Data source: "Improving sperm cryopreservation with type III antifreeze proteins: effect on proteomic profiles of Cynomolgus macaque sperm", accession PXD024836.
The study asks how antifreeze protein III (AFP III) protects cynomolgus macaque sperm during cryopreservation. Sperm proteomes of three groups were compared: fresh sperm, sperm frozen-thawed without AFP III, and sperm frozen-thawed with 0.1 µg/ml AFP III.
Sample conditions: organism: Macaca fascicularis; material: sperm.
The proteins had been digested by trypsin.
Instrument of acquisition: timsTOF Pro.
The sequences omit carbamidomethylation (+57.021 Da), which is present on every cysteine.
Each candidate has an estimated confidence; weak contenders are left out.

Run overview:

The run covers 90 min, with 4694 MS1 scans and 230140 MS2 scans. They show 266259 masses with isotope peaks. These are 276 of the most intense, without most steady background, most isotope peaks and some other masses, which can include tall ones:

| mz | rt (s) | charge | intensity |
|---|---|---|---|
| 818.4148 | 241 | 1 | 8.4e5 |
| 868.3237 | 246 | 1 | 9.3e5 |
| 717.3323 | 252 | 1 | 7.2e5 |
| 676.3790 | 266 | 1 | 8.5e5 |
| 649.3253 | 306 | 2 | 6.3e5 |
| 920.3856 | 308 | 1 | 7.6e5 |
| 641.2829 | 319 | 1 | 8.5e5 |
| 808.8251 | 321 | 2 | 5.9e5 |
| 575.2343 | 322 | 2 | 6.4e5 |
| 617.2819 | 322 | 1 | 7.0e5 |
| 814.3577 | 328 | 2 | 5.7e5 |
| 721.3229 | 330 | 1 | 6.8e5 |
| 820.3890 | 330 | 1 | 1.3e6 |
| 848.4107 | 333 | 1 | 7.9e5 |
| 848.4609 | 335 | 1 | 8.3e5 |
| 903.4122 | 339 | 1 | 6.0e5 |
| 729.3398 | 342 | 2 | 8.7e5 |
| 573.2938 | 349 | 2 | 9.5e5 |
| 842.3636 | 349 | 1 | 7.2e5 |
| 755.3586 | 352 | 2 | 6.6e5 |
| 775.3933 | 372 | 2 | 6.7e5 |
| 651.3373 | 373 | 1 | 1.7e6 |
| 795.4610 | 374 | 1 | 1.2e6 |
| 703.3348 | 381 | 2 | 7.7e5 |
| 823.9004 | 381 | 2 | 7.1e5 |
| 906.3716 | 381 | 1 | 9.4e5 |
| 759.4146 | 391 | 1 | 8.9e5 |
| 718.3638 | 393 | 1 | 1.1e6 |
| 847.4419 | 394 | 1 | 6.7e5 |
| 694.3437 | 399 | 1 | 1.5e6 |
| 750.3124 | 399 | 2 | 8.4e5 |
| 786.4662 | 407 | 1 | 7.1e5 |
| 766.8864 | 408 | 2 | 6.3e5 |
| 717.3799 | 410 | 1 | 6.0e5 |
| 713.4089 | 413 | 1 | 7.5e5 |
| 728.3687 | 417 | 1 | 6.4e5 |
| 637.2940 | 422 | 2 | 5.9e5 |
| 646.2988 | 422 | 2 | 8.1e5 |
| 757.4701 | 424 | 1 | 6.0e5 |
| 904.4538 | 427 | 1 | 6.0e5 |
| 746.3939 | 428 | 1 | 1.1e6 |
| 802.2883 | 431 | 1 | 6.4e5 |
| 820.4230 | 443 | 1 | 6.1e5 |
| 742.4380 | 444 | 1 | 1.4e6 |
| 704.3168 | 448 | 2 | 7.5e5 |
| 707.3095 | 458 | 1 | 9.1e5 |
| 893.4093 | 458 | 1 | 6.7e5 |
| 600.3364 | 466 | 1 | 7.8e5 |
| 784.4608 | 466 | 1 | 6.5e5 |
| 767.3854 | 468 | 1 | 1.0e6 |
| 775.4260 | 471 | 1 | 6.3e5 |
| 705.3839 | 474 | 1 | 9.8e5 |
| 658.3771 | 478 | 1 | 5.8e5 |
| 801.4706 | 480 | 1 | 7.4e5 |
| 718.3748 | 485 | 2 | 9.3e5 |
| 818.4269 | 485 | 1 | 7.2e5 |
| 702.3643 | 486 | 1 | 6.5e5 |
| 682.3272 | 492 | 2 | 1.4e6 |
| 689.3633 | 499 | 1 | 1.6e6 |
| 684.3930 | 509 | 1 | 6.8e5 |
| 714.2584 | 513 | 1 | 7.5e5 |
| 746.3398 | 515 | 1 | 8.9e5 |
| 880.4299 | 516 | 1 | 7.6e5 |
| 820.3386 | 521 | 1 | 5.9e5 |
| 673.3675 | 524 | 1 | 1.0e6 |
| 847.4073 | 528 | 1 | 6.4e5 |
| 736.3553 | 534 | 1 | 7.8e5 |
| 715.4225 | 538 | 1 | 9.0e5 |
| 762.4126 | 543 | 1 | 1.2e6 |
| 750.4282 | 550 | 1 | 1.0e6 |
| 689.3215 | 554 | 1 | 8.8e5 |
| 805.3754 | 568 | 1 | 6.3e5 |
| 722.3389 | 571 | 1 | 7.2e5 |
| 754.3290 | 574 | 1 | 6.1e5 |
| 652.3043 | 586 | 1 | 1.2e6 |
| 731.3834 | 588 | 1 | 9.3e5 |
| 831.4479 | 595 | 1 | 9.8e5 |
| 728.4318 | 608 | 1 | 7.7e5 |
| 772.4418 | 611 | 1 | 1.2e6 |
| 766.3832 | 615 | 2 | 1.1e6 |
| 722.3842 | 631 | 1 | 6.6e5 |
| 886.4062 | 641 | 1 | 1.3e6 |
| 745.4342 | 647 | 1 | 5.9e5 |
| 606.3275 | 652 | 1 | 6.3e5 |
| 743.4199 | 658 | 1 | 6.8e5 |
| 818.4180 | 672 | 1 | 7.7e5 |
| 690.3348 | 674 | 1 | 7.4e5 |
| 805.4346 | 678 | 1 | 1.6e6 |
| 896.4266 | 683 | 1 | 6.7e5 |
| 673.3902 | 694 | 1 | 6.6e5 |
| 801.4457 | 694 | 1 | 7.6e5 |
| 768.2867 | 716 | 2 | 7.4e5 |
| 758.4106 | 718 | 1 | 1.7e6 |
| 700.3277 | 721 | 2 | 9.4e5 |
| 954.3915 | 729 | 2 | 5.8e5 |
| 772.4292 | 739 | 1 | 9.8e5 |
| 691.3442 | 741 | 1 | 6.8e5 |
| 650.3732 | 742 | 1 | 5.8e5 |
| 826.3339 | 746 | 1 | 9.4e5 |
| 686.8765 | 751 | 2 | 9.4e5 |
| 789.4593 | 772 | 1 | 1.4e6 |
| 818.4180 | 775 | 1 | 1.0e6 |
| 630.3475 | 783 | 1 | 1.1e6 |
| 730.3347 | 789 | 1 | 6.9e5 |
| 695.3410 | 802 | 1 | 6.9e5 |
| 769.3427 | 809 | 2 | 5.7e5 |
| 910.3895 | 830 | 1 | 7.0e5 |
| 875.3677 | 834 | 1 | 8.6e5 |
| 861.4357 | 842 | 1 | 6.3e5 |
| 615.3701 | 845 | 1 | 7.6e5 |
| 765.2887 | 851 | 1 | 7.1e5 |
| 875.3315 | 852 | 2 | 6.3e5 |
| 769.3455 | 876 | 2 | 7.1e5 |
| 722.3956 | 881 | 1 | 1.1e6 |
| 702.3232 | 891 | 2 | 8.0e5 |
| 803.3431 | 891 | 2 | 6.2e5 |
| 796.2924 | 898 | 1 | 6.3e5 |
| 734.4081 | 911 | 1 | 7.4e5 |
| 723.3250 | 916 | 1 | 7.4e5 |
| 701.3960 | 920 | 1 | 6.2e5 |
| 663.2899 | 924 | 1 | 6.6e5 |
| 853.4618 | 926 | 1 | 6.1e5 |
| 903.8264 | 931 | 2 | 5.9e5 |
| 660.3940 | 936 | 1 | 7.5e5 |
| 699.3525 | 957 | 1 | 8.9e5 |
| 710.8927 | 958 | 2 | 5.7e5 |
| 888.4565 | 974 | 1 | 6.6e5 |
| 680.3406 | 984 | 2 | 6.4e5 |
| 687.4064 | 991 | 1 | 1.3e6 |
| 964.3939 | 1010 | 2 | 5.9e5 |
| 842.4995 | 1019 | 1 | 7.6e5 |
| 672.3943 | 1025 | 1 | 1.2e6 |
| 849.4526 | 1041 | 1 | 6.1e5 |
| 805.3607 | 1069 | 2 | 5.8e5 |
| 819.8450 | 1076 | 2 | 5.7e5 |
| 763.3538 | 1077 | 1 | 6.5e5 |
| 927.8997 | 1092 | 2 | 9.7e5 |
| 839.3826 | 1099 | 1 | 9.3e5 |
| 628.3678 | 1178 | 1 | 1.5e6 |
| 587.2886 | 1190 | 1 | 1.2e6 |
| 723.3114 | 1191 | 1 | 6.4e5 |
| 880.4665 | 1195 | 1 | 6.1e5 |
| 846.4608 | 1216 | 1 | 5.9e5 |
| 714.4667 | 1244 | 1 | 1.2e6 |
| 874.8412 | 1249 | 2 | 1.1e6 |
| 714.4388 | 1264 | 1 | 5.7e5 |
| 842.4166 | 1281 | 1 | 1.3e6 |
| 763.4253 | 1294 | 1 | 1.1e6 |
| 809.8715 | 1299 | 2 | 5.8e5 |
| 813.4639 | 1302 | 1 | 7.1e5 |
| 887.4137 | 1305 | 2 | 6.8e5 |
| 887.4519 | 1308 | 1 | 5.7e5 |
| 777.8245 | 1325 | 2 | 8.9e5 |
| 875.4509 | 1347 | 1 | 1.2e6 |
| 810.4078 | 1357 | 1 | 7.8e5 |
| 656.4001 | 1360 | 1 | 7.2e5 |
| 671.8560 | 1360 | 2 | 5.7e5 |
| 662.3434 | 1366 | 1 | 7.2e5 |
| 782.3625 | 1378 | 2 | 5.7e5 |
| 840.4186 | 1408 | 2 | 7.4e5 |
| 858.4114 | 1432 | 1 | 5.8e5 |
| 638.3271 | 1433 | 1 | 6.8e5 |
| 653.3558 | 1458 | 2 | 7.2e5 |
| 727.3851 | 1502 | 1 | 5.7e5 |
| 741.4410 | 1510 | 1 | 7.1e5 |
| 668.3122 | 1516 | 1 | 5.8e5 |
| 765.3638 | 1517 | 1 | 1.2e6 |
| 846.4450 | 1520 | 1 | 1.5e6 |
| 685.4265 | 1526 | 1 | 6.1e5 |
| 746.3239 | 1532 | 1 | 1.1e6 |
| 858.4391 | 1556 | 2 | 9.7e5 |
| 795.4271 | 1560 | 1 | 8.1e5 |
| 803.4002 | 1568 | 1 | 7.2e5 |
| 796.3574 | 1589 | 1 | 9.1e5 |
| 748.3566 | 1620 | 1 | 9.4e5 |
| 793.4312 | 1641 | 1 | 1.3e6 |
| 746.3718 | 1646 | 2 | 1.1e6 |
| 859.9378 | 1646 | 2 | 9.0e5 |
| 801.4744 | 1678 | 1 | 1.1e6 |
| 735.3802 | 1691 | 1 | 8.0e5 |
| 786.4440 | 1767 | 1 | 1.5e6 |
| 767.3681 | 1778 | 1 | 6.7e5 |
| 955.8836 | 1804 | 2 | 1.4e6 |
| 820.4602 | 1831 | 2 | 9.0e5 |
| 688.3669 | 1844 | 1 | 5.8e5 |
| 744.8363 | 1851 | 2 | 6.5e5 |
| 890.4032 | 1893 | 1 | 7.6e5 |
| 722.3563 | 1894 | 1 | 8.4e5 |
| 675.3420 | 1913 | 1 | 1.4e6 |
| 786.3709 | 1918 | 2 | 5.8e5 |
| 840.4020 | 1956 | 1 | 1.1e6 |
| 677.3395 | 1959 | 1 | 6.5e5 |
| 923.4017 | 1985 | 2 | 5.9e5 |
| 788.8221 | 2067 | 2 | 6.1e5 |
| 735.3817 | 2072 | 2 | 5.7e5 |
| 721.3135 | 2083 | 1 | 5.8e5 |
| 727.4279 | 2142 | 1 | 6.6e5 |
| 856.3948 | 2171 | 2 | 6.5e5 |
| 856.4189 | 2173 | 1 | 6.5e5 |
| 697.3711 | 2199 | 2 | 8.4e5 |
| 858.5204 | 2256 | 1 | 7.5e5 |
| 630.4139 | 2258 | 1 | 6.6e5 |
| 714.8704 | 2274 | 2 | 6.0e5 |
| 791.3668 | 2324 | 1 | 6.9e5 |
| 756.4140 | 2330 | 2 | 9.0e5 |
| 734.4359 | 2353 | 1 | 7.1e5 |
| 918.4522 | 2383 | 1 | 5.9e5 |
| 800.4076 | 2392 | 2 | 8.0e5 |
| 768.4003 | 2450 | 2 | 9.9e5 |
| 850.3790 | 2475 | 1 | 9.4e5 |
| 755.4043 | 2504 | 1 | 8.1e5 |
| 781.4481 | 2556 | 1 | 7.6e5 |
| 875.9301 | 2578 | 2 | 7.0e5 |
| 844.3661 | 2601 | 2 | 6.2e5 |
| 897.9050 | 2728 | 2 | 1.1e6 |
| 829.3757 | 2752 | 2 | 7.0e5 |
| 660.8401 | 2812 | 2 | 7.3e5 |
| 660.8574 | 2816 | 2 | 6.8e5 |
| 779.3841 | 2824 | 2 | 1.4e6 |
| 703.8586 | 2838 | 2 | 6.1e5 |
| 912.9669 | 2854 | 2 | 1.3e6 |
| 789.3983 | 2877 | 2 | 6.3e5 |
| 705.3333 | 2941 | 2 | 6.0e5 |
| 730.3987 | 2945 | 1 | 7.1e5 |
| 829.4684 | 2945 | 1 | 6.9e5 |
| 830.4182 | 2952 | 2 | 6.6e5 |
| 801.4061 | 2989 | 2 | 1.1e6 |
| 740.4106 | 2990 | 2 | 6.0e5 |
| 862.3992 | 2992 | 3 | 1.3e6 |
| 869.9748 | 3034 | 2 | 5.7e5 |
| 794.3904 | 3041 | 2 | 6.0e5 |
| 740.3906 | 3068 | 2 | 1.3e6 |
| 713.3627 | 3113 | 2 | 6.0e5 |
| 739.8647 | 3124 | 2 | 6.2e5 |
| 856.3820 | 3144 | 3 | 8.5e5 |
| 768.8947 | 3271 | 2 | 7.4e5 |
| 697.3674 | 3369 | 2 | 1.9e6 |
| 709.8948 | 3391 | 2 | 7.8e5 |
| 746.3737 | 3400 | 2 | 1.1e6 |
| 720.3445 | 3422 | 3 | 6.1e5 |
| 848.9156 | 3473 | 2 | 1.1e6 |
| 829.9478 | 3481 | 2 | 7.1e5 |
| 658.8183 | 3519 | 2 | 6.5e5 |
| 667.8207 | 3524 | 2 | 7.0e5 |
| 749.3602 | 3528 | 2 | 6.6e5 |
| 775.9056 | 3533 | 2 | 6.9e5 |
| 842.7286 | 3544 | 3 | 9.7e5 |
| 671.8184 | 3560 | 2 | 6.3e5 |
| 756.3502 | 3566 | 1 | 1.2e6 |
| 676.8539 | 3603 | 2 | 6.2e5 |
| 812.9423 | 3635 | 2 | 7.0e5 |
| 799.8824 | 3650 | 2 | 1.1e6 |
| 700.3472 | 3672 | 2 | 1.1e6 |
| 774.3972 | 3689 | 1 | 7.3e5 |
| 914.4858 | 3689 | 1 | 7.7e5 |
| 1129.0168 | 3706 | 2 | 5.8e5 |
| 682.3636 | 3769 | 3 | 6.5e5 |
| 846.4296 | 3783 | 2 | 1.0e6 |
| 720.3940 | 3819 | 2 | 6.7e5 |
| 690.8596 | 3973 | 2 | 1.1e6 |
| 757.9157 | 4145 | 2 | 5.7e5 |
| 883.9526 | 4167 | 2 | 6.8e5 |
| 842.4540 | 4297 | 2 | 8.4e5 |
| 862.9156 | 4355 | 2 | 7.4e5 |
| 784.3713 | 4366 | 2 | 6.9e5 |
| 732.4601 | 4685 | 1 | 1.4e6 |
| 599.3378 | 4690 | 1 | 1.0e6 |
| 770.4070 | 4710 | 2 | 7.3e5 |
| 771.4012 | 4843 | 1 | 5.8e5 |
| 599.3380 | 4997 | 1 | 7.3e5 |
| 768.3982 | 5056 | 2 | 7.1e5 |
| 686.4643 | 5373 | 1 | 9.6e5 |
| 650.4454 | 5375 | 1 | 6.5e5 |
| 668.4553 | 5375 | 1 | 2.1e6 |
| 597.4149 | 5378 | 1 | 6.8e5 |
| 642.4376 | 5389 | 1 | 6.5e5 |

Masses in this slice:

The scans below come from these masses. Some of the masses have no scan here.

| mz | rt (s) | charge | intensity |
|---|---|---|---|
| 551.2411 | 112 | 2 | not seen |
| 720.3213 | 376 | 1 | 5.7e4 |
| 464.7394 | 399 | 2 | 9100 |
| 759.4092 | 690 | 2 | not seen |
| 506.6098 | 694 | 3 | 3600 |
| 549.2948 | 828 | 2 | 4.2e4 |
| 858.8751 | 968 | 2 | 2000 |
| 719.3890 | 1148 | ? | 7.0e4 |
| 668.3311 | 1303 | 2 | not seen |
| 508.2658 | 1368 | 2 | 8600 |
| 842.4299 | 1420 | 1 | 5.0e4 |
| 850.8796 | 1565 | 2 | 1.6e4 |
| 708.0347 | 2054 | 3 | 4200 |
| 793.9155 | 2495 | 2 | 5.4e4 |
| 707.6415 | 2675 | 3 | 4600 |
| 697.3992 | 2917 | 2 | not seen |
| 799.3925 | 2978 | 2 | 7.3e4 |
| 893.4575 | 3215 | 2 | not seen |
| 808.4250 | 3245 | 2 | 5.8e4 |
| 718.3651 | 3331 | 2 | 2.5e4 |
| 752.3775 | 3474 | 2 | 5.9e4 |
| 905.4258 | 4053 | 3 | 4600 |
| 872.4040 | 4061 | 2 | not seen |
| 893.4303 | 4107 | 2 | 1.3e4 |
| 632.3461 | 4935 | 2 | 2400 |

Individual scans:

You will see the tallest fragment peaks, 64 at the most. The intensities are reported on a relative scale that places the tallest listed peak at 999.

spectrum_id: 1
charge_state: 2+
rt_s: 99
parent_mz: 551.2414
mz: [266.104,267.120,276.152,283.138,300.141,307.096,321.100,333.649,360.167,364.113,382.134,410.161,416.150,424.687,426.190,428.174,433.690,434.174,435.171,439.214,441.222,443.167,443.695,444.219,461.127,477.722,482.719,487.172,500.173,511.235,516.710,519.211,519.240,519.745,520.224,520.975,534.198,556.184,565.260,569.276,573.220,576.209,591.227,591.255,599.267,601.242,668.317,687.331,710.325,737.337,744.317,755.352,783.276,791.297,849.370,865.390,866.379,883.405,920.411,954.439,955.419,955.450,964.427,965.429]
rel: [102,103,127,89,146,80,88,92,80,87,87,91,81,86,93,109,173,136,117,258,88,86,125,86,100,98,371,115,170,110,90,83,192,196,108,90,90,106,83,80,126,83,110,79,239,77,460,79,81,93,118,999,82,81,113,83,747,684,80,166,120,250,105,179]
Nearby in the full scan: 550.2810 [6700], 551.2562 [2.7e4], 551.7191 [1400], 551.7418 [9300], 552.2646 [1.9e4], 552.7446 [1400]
Peptide call: SMQRCYEK
ID confidence: 0.90
Marked peaks: 755.352 -> y5, 866.379 -> y6-17, 883.405 -> y6, 439.214 -> y3, 433.690 -> y6-17^2, 276.152 -> y2, 737.337 -> y5-18, 865.390 -> y6-18

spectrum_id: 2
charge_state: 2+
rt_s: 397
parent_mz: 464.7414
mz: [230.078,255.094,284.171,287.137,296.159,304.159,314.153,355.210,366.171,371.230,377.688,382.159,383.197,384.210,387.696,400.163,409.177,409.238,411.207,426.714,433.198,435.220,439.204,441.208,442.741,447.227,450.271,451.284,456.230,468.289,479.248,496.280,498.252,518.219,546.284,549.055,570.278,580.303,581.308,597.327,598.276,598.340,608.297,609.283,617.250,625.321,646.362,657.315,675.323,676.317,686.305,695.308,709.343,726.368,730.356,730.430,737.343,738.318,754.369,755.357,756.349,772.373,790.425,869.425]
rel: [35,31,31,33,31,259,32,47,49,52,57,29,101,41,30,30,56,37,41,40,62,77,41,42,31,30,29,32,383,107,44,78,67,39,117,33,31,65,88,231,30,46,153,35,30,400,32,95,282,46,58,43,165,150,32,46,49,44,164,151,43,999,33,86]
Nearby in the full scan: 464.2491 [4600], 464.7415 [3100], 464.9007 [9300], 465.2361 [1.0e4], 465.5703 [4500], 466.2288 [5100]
Peptide call: RPELEER
ID confidence: 0.99
Marked peaks: 772.373 -> y6, 625.321 -> b5, 456.230 -> precursor-17^2, 675.323 -> y5, 304.159 -> y2, 597.327 -> a5, 754.369 -> b6, 608.297 -> b5-17, 755.357 -> y6-17, 726.368 -> a6, 546.284 -> y4, 468.289 -> a4, 383.197 -> b3, 657.315 -> y5-18, 496.280 -> b4, 433.198 -> y3, 377.688 -> b6^2, 366.171 -> b3-17, 737.343 -> b6-17, 355.210 -> a3, 479.248 -> b4-17, 287.137 -> y2-17

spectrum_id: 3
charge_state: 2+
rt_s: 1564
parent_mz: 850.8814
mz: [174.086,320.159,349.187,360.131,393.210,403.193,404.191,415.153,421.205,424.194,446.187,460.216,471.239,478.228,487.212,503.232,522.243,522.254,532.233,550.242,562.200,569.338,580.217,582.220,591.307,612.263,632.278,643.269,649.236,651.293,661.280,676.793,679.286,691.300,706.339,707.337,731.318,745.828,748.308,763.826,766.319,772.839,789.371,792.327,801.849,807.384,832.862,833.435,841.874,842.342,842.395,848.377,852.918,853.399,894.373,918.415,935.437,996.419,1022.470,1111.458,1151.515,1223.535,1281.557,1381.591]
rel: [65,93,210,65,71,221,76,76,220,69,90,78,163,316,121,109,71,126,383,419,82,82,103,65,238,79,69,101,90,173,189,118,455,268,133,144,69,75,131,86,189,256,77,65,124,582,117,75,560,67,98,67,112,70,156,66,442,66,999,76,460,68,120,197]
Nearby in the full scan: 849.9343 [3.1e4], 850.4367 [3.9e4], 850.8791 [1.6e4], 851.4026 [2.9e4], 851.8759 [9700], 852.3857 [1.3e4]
Peptide call: VGYTEESQTDIEAMK
ID confidence: 0.99
Marked peaks: 1022.470 -> y9, 807.384 -> y7, 841.874 -> precursor-18^2, 1151.515 -> y10, 679.286 -> b6, 935.437 -> y8, 550.242 -> b5, 532.233 -> b5-18, 478.228 -> y4, 691.300 -> y12^2, 772.839 -> y13^2, 591.307 -> y5, 403.193 -> b4-18, 421.205 -> b4, 349.187 -> y3, 1381.591 -> y12, 661.280 -> b6-18, 766.319 -> b7, 651.293 -> a6, 894.373 -> b8, 706.339 -> y6, 748.308 -> b7-18, 522.254 -> a5, 503.232 -> y9-17^2, 320.159 -> b3, 446.187 -> internal-ESQT, 763.826 -> y13-18^2, 460.216 -> y4-18, 789.371 -> y7-18, 404.191 -> y7^2, 393.210 -> a4, 632.278 -> y11-17^2, 1223.535 -> b11, 918.415 -> y8-17, 792.327 -> y14-18^2

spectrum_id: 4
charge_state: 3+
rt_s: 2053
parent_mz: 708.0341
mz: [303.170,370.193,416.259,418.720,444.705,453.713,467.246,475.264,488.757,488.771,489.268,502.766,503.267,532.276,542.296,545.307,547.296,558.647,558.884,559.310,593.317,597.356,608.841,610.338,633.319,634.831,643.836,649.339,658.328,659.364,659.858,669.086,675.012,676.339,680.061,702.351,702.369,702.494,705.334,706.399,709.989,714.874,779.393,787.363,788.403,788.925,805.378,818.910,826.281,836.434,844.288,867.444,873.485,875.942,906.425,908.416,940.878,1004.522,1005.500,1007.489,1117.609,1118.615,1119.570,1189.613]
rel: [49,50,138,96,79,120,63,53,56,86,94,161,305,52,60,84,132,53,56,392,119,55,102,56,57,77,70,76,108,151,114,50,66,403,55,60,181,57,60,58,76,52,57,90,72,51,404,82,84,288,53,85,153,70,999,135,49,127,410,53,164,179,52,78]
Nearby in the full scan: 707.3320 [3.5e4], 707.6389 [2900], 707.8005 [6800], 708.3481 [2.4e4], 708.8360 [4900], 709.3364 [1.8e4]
Peptide call: MLKPHGTAPALVTEEMLQR
ID confidence: 0.99
Marked peaks: 906.425 -> y7, 1005.500 -> y8, 805.378 -> y6, 676.339 -> y5, 559.310 -> b11^2, 836.434 -> b8, 1118.615 -> b11 isotope, 1117.609 -> b11, 502.766 -> b10^2, 659.364 -> b13^2, 416.259 -> y3, 547.296 -> y4, 1004.522 -> b10, 453.713 -> y7^2, 658.328 -> y5-18, 608.841 -> b12^2, 418.720 -> b8^2, 787.363 -> y6-18, 1189.613 -> y10, 634.831 -> y11-18^2, 788.403 -> b15^2, 643.836 -> y11^2, 467.246 -> b9^2, 779.393 -> b15-18^2, 714.874 -> b14-18^2

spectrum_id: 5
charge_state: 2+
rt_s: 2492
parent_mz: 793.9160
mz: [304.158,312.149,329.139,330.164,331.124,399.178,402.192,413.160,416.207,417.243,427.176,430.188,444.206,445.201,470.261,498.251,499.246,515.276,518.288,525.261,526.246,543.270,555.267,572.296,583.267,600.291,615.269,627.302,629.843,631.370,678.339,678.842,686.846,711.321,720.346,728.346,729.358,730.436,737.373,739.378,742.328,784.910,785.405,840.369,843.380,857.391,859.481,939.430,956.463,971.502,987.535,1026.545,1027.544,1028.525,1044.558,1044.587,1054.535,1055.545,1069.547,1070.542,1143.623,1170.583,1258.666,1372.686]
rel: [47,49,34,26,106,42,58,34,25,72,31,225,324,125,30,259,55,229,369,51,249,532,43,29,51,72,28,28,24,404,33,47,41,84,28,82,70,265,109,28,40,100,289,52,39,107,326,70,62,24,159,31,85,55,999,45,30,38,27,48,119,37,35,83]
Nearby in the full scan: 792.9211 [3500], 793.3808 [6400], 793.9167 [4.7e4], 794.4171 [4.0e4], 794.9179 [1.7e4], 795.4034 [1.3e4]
Peptide call: ITDNVGQEVITLER
ID confidence: 0.99
Marked peaks: 1044.558 -> y9, 543.270 -> b5, 631.370 -> y5, 518.288 -> y4, 859.481 -> y7, 444.206 -> b4, 785.405 -> precursor-17^2, 730.436 -> y6, 526.246 -> b5-17, 515.276 -> a5, 430.188 -> internal-TDNV, 987.535 -> y8, 1143.623 -> y10, 737.373 -> y13^2, 857.391 -> b8, 331.124 -> internal-TDN, 784.910 -> precursor-18^2, 1027.544 -> y9-17, 711.321 -> b7-17, 1372.686 -> y12, 728.346 -> b7, 600.291 -> b6, 417.243 -> y3, 939.430 -> b9-17, 956.463 -> b9, 840.369 -> b8-17, 583.267 -> b6-17, 525.261 -> b5-18, 312.149 -> b3-18, 678.842 -> y12-17^2 isotope, 304.158 -> y2, 686.846 -> y12^2, 1170.583 -> b11, 329.139 -> internal-DNV, 678.339 -> y12-17^2, 427.176 -> b4-17, 1026.545 -> y9-18, 572.296 -> a6, 1069.547 -> b10, 330.164 -> b3, 416.207 -> a4

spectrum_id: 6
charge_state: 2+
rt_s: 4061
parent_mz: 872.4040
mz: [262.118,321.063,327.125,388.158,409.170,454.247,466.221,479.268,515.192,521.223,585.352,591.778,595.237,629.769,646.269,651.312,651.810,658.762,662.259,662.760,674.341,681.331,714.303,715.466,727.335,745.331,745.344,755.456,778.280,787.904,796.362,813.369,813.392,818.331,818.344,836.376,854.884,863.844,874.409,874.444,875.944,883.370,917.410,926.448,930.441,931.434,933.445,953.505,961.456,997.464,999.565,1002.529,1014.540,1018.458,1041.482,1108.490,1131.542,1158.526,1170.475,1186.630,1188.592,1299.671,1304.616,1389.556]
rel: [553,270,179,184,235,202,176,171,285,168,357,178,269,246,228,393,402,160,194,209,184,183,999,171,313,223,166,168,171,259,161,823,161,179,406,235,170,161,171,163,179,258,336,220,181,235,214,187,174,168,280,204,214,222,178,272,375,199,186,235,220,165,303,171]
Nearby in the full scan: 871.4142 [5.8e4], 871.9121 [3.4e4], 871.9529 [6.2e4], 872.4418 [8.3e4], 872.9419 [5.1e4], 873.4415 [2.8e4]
Peptide call: LVTSPCCIVTSTYGW
ID confidence: 0.75
Marked peaks: 714.303 -> y6, 813.369 -> y7, 262.118 -> y2, 818.344 -> b7, 1131.542 -> b10, 409.170 -> internal-STYG, 931.434 -> b8, 926.448 -> y8

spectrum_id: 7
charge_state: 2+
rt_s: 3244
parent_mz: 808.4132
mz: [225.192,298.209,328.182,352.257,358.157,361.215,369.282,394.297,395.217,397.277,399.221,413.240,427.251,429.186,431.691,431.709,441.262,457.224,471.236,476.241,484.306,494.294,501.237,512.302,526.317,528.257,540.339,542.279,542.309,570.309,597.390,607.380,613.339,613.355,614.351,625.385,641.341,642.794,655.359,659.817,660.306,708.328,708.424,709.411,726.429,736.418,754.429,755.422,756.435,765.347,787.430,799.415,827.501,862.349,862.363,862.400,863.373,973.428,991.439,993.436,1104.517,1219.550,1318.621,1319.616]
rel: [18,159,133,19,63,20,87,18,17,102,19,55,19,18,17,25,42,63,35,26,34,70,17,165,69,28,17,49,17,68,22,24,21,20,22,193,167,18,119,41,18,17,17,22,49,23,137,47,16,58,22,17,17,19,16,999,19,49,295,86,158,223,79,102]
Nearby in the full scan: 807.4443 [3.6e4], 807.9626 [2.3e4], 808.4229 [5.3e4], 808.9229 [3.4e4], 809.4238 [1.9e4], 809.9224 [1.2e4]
Peptide call: AILVDLEPGTMDSVR
ID confidence: 0.99
Marked peaks: 862.400 -> y8, 991.439 -> y9, 1219.550 -> y11, 625.385 -> b6, 512.302 -> b5, 298.209 -> b3, 1104.517 -> y10, 754.429 -> b7, 328.182 -> internal-LVD, 397.277 -> b4, 1319.616 -> y12 isotope, 369.282 -> a4, 1318.621 -> y12, 494.294 -> b5-18, 358.157 -> internal-DLE, 457.224 -> internal-VDLE, 765.347 -> y7, 726.429 -> a7, 973.428 -> y9-18, 659.817 -> y12^2, 484.306 -> a5, 476.241 -> y4, 431.709 -> y8^2, 607.380 -> b6-18, 736.418 -> b7-18, 597.390 -> a6, 361.215 -> y3, 799.415 -> precursor-18^2, 708.328 -> y6

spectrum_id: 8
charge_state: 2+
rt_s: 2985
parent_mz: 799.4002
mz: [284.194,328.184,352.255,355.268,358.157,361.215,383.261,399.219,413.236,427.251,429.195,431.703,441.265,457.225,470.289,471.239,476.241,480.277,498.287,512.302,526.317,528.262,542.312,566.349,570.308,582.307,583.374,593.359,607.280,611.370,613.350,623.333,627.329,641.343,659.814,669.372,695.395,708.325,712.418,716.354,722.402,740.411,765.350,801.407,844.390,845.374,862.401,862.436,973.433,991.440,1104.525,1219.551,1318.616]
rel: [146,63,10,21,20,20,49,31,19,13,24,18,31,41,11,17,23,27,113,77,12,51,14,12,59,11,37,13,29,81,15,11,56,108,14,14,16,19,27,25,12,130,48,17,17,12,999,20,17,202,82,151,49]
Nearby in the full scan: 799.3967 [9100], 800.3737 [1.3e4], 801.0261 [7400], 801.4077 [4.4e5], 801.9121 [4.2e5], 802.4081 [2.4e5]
Peptide call: not identified

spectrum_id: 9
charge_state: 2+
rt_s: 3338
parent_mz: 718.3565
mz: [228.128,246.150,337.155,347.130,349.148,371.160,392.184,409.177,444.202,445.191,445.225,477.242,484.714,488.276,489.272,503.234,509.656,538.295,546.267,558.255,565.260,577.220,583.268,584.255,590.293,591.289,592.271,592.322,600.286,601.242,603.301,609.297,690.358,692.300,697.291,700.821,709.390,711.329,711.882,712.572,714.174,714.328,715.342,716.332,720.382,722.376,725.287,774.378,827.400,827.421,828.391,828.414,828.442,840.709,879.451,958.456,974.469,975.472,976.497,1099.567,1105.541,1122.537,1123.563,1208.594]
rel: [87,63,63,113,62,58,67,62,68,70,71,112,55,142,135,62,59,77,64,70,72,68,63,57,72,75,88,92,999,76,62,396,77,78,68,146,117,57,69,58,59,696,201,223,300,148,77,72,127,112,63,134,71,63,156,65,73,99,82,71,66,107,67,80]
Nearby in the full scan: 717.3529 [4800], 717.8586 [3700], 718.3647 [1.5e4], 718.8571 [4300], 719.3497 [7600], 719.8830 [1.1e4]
Peptide call: NLSFFLNPPCAR
ID confidence: 0.99
Marked peaks: 600.286 -> y5, 714.328 -> y6, 609.297 -> b5, 722.376 -> b6, 827.421 -> y7, 592.271 -> b5-17, 228.128 -> b2, 1208.594 -> y10, 591.289 -> b5-18, 974.469 -> y8, 697.291 -> y6-17, 246.150 -> y2, 583.268 -> y5-17, 503.234 -> y4, 349.148 -> y6-17^2

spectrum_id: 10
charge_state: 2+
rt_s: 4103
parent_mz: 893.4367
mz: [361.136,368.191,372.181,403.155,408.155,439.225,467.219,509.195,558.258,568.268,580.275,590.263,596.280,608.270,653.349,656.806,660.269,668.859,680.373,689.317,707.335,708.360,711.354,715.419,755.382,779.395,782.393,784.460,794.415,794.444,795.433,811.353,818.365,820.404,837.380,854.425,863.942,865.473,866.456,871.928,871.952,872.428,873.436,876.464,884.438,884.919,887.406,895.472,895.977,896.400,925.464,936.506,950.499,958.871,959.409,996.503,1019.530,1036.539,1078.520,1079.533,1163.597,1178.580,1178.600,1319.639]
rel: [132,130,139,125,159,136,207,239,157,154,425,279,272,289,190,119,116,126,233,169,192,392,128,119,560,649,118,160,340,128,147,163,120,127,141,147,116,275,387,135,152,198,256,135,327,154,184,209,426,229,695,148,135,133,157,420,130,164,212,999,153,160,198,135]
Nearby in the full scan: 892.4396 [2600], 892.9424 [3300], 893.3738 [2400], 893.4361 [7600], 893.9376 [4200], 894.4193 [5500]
Peptide call: FMETVVEK[+43.0058]ALQEYR
ID confidence: 0.90
Marked peaks: 1079.533 -> y8, 779.395 -> y6, 580.275 -> a5, 708.360 -> y5, 884.438 -> precursor-18^2, 608.270 -> b5, 590.263 -> b5-18, 509.195 -> b4, 1078.520 -> b9, 467.219 -> y3, 1178.600 -> y9, 707.335 -> b6, 689.317 -> b6-18, 408.155 -> b3, 884.919 -> precursor-17^2, 372.181 -> internal-EK[+43.0058]A, 1319.639 -> b11, 950.499 -> y7, 818.365 -> b7-18

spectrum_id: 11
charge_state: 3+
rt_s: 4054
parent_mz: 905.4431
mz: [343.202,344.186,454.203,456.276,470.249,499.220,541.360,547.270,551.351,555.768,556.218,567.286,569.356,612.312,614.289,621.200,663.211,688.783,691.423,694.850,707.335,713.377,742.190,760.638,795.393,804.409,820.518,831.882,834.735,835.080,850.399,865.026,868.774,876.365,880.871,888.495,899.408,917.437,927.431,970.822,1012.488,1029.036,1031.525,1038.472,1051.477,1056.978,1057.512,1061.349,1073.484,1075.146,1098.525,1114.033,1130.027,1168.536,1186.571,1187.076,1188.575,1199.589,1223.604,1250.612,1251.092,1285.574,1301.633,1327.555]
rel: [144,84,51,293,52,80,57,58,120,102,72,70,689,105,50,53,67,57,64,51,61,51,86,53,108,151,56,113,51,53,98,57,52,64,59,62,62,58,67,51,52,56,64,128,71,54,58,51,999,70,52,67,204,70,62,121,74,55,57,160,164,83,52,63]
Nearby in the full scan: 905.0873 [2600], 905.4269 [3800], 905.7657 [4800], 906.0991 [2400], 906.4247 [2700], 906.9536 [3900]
Peptide call: ITGALLPCLDESHFENLGVSSLGER
ID confidence: 0.60
Marked peaks: 1073.484 -> y19^2, 569.356 -> b6, 456.276 -> b5, 1130.027 -> y20^2, 1250.612 -> y23^2, 804.409 -> y8, 343.202 -> b4, 1187.076 -> y21^2 isotope, 551.351 -> b6-18, 1031.525 -> y10, 899.408 -> b16^2, 1186.571 -> y21^2

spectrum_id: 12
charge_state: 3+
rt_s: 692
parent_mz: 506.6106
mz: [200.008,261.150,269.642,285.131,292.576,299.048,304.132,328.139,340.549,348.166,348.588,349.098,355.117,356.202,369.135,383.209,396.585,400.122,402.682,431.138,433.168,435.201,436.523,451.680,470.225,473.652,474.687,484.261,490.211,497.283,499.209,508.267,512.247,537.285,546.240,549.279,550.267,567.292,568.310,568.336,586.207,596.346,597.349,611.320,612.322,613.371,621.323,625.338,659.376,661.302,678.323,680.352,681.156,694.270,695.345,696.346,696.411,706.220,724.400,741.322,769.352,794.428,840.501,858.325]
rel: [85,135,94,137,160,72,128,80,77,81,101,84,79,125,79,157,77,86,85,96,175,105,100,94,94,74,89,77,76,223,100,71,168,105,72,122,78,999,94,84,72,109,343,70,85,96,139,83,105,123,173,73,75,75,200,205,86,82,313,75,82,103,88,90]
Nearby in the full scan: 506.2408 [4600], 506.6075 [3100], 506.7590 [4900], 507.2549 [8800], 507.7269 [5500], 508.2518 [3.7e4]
Peptide call: LVHFVQVQPSHAR
ID confidence: 0.99
Marked peaks: 567.292 -> y5, 724.400 -> b6, 497.283 -> b4, 695.345 -> y6, 678.323 -> y6-17, 383.209 -> y3, 549.279 -> y5-18, 596.346 -> b5, 794.428 -> y7, 568.310 -> b10^2, 696.411 -> a6, 550.267 -> y5-17

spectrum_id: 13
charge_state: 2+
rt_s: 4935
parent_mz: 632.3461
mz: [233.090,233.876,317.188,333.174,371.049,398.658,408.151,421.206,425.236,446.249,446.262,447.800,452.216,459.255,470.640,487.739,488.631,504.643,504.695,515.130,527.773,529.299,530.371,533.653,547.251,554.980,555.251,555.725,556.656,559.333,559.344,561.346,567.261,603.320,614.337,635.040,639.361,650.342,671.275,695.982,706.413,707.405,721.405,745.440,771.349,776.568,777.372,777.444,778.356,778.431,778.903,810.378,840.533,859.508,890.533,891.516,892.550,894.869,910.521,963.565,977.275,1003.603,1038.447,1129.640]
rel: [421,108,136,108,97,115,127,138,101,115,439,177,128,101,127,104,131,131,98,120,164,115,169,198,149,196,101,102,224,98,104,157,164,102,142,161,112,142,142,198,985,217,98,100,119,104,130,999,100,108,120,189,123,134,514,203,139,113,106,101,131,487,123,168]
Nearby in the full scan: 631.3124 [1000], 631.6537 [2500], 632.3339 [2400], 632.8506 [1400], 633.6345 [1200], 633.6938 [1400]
Peptide call: MELLAFLLGEK
ID confidence: 0.99
Marked peaks: 777.444 -> y7, 706.413 -> y6, 890.533 -> y8, 1003.603 -> y9, 446.262 -> y4, 333.174 -> y3, 559.344 -> y5

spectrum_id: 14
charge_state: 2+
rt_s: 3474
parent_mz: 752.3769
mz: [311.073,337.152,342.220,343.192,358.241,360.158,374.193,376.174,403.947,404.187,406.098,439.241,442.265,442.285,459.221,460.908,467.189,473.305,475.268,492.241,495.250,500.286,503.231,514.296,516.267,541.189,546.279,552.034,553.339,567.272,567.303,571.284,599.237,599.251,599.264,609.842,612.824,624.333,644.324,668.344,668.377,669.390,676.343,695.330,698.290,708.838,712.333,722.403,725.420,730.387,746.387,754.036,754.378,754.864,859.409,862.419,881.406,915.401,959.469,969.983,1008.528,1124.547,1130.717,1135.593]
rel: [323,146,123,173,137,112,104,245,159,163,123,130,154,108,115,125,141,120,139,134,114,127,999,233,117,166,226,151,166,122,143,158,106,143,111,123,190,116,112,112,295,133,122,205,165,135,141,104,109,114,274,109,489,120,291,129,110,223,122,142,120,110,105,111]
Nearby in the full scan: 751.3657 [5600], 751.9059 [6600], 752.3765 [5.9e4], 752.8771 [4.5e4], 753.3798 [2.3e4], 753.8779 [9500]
Peptide call: LGFLDVENIPCAR
ID confidence: 0.60
Marked peaks: 503.231 -> y4, 859.409 -> y7

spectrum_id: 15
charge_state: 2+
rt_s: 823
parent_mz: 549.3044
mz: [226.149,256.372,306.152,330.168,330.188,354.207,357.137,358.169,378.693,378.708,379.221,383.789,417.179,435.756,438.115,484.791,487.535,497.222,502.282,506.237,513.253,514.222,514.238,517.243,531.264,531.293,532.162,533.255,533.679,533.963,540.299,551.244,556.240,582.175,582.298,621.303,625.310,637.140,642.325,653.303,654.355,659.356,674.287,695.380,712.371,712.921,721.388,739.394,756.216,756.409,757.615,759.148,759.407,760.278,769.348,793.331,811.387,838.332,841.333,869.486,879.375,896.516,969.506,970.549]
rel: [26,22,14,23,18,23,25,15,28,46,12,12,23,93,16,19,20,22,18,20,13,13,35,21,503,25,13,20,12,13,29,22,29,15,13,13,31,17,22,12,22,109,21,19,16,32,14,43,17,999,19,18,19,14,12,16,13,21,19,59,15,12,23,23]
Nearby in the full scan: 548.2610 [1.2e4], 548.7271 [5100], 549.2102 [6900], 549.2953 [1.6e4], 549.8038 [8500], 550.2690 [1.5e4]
Peptide call: EVLPKPQMR
ID confidence: 0.99
Marked peaks: 756.409 -> y6, 531.264 -> y4, 659.356 -> y5, 869.486 -> y7, 378.708 -> y6^2, 514.238 -> y4-17, 540.299 -> precursor-18^2, 354.207 -> internal-KPQ, 642.325 -> y5-17, 330.188 -> y5^2, 306.152 -> y2, 513.253 -> y4-18, 582.298 -> internal-PKPQM

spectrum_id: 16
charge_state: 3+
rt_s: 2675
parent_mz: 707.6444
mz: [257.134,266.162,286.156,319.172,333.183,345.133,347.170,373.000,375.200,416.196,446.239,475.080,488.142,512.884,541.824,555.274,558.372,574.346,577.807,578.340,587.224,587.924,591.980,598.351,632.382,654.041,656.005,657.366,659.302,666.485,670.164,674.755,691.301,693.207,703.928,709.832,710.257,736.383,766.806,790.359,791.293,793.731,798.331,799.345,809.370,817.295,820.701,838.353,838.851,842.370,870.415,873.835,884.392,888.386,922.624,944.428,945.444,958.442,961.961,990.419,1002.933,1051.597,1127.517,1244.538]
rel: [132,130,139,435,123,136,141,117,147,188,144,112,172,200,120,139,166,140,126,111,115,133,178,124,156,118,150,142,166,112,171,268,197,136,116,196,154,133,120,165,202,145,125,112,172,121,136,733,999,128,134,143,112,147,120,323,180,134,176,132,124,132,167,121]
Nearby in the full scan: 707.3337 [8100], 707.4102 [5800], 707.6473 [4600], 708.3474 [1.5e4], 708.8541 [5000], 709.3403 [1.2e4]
Peptide call: AAGFVPDDCPFGPVEDYHK
ID confidence: 0.90
Marked peaks: 838.851 -> y14^2 isotope, 838.353 -> y14^2, 319.172 -> a4, 691.301 -> y5, 790.359 -> y6, 446.239 -> b5, 347.170 -> b4, 266.162 -> y2-18

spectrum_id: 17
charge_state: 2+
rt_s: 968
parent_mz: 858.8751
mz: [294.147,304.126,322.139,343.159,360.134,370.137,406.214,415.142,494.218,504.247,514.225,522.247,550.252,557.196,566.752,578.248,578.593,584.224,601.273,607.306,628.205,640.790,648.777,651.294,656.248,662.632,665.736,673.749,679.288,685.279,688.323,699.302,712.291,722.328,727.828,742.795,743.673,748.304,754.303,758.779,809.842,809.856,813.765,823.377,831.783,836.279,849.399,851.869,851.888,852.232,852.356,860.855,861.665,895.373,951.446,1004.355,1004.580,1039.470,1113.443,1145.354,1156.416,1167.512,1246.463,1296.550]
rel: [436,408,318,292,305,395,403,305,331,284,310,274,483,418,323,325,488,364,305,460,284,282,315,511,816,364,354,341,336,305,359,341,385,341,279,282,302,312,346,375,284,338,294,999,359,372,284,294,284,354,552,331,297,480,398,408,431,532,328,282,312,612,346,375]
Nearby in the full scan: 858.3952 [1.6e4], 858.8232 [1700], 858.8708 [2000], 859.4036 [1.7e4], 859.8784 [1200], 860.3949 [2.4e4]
Compared with scan 3, this peptide measures about 15.99 Da heavier. Shared peaks include that scan's b5 and b6. Shifted by that mass: scan 3's y4 to 494.218, y5 to 607.306, y6 to 722.328, y7 to 823.377, y8 to 951.446.
Peptide call: VGYTEESQTDIEAM[+15.9949]K
ID confidence: 0.99
Marked peaks: 823.377 -> y7, 1167.512 -> y10, 651.294 -> a6, 550.252 -> b5, 607.306 -> y5, 294.147 -> y2, 304.126 -> internal-GYT-18, 951.446 -> y8, 1296.550 -> y11, 699.302 -> y12^2, 722.328 -> y6, 679.288 -> b6, 494.218 -> y4, 322.139 -> internal-GYT, 648.777 -> y11^2, 748.304 -> b7-18, 360.134 -> internal-TEE, 522.247 -> a5

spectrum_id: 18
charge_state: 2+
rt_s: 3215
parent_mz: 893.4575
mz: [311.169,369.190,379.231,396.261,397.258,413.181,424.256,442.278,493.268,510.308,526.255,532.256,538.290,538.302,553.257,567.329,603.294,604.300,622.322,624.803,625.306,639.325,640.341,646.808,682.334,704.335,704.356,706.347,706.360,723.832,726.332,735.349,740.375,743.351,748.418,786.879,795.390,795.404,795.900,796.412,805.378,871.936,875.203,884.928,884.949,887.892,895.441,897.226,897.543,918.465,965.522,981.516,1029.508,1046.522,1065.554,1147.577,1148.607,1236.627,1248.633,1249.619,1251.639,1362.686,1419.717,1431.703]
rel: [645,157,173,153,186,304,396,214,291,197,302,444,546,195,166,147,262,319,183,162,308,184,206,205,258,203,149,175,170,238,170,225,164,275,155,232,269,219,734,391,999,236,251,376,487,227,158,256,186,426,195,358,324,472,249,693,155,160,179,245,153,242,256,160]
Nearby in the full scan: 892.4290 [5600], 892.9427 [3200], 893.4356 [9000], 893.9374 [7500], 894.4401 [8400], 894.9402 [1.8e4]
Peptide call: PVNINTTQITTAYGHR
ID confidence: 0.99
Marked peaks: 1147.577 -> y10, 311.169 -> b3, 884.949 -> precursor-17^2, 1046.522 -> y9, 532.256 -> y4, 918.465 -> y8, 424.256 -> b4, 1029.508 -> y9-17, 603.294 -> y5, 1065.554 -> b10-17, 1362.686 -> y12, 786.879 -> y14-17^2, 795.404 -> y14^2, 538.302 -> b5, 622.322 -> b6-17, 1248.633 -> y11, 396.261 -> a4, 704.356 -> y6

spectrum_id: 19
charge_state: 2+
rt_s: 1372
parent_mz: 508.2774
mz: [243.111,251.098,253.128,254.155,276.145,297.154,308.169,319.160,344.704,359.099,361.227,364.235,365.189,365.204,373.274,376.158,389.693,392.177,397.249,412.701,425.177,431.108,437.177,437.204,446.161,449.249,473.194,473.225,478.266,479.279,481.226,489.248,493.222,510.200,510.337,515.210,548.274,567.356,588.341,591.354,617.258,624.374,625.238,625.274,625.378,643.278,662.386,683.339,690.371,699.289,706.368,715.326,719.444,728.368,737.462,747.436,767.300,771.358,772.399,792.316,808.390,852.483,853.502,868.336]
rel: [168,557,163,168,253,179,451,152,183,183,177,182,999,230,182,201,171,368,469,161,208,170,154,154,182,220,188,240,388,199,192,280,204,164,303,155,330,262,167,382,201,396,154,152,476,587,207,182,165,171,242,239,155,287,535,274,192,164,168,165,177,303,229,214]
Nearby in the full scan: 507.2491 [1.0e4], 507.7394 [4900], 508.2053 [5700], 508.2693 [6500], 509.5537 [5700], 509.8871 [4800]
Peptide call: DYINHILK
ID confidence: 0.95
Marked peaks: 643.278 -> b5, 251.098 -> a2, 737.462 -> y6, 624.374 -> y5, 392.177 -> b3, 510.337 -> y4, 373.274 -> y3, 625.274 -> b5-18

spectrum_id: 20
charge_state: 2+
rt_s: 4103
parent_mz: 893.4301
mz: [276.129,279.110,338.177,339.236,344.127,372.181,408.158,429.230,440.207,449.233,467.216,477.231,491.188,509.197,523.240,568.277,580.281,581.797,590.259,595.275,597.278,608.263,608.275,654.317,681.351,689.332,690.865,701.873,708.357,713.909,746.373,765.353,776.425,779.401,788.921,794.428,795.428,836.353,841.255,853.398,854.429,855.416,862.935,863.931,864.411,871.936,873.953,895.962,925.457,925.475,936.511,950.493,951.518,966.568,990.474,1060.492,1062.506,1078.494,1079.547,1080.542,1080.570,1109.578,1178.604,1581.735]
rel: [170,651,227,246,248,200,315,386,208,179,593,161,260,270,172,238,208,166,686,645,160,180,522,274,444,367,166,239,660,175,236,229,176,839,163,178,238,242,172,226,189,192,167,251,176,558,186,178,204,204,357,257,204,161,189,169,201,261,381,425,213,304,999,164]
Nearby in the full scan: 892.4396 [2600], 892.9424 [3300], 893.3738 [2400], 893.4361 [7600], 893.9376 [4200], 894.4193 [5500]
Same precursor as scan 10 and at about the same time. Shared peaks include that scan's b4, b5, y3, y5, y6, y7, y8 and y9.
Peptide call: FMETVVEK[+43.0058]ALQEYR
ID confidence: 0.90
Marked peaks: 1178.604 -> y9, 779.401 -> y6, 590.259 -> b5-18, 708.357 -> y5, 279.110 -> b2, 595.275 -> y4, 467.216 -> y3, 608.275 -> b5, 681.351 -> y11-17^2, 1080.542 -> y8 isotope, 429.230 -> internal-ETVV, 1079.547 -> y8, 689.332 -> b6-18, 408.158 -> b3, 509.197 -> b4, 1078.494 -> b9, 491.188 -> b4-18, 950.493 -> y7, 338.177 -> y2, 1062.506 -> y8-17, 372.181 -> internal-EK[+43.0058]A, 990.474 -> b8-17, 1060.492 -> b9-18

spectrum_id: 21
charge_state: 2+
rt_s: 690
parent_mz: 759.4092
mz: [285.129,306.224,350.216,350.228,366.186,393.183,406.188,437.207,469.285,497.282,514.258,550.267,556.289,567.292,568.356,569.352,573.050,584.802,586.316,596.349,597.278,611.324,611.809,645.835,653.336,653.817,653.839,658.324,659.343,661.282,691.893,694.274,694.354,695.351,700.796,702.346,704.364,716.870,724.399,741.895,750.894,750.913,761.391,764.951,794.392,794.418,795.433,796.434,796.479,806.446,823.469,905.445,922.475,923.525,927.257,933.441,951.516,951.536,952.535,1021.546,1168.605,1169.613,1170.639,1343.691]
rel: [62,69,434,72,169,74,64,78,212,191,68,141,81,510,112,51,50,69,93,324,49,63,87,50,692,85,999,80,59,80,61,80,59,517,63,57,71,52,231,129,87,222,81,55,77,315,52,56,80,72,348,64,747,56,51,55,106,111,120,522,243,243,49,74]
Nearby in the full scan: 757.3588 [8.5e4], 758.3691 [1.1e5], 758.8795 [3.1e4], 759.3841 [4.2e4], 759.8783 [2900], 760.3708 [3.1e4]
Same neutral mass as scan 12, in a different charge state and at about the same time. Shared peaks include scan 12's b4, b5, b6, y5, y6 and y7.
Peptide call: LVHFVQVQPSHAR
ID confidence: 0.99
Marked peaks: 653.839 -> y11^2 isotope, 922.475 -> y8, 653.336 -> y11^2, 1021.546 -> y9, 695.351 -> y6, 567.292 -> y5, 350.216 -> b3, 823.469 -> b7, 596.349 -> b5, 794.418 -> y7, 1168.605 -> y10, 1169.613 -> y10 isotope, 724.399 -> b6, 469.285 -> a4, 497.282 -> b4, 366.186 -> y3-17, 550.267 -> y5-17, 952.535 -> b8 isotope, 568.356 -> a5, 951.536 -> b8, 750.894 -> precursor-17^2, 393.183 -> internal-PSHA, 1343.691 -> b12, 806.446 -> b7-17, 584.802 -> y10^2, 905.445 -> y8-17, 285.129 -> internal-HF, 694.354 -> y12-17^2

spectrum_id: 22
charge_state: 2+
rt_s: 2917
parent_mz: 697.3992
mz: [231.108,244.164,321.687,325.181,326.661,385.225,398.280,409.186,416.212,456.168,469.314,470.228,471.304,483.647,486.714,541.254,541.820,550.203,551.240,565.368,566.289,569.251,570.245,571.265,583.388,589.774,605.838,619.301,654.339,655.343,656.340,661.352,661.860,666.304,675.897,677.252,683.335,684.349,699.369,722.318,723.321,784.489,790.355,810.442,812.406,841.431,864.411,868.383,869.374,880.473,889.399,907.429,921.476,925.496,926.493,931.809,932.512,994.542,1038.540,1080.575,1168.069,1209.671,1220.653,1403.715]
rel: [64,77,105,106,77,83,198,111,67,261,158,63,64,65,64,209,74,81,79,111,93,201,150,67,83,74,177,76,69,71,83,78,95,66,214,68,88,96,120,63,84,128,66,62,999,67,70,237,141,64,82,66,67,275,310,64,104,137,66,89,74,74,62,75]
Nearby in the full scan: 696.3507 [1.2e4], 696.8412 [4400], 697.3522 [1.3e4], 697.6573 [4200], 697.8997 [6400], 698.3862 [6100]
Peptide call: LAIK[+43.0058]LPDDQIPK
ID confidence: 0.40
Marked peaks: 812.406 -> y7, 926.493 -> y8 isotope, 925.496 -> y8, 456.168 -> internal-PDDQ, 569.251 -> internal-PDDQI, 469.314 -> b4, 565.368 -> b5-17, 244.164 -> y2, 1209.671 -> y10, 666.304 -> internal-PDDQIP

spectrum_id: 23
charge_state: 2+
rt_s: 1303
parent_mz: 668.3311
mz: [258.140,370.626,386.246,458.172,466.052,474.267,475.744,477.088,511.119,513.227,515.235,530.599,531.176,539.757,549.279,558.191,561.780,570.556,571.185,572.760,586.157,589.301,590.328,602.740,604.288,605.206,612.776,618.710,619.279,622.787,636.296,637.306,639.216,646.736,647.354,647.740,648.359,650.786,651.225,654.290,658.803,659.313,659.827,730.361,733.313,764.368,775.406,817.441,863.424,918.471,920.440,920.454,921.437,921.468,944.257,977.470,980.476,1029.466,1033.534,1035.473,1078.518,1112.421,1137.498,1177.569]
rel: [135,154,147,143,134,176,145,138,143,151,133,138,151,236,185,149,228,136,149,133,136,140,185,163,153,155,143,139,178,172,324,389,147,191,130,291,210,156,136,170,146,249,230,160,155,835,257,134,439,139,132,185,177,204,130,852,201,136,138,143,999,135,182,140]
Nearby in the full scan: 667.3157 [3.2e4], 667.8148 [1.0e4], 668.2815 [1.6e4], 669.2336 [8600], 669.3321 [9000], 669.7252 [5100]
Peptide call: SAVTGGVQSVMGSR
ID confidence: 0.99
Marked peaks: 1078.518 -> y11, 977.470 -> y10, 764.368 -> y7, 863.424 -> y8, 636.296 -> y6, 659.313 -> precursor-18^2, 539.757 -> y11^2, 659.827 -> precursor-17^2, 549.279 -> y5, 920.454 -> y9, 619.279 -> y6-17, 589.301 -> y12^2, 1177.569 -> y12, 258.140 -> b3

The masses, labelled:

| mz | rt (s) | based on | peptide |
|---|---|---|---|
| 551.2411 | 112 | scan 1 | SMQRCYEK |
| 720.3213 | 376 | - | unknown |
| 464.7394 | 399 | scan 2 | RPELEER |
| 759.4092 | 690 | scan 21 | LVHFVQVQPSHAR |
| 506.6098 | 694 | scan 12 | LVHFVQVQPSHAR |
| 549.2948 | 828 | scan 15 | EVLPKPQMR |
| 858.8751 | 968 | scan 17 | VGYTEESQTDIEAM[+15.9949]K |
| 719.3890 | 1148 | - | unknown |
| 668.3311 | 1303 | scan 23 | SAVTGGVQSVMGSR |
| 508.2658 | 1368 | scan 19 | DYINHILK |
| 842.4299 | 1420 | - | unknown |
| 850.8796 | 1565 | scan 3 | VGYTEESQTDIEAMK |
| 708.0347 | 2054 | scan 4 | MLKPHGTAPALVTEEMLQR |
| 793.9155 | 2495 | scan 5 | ITDNVGQEVITLER |
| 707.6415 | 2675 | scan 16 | AAGFVPDDCPFGPVEDYHK |
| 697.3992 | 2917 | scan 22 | LAIK[+43.0058]LPDDQIPK (only a guess) |
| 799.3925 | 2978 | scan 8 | unknown |
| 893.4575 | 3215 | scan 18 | PVNINTTQITTAYGHR |
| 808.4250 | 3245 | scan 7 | AILVDLEPGTMDSVR |
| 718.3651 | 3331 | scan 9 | NLSFFLNPPCAR |
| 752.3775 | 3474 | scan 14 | LGFLDVENIPCAR (uncertain) |
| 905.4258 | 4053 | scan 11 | ITGALLPCLDESHFENLGVSSLGER (uncertain) |
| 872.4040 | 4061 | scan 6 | LVTSPCCIVTSTYGW (uncertain) |
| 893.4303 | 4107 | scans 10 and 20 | FMETVVEK[+43.0058]ALQEYR |
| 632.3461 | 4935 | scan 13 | MELLAFLLGEK |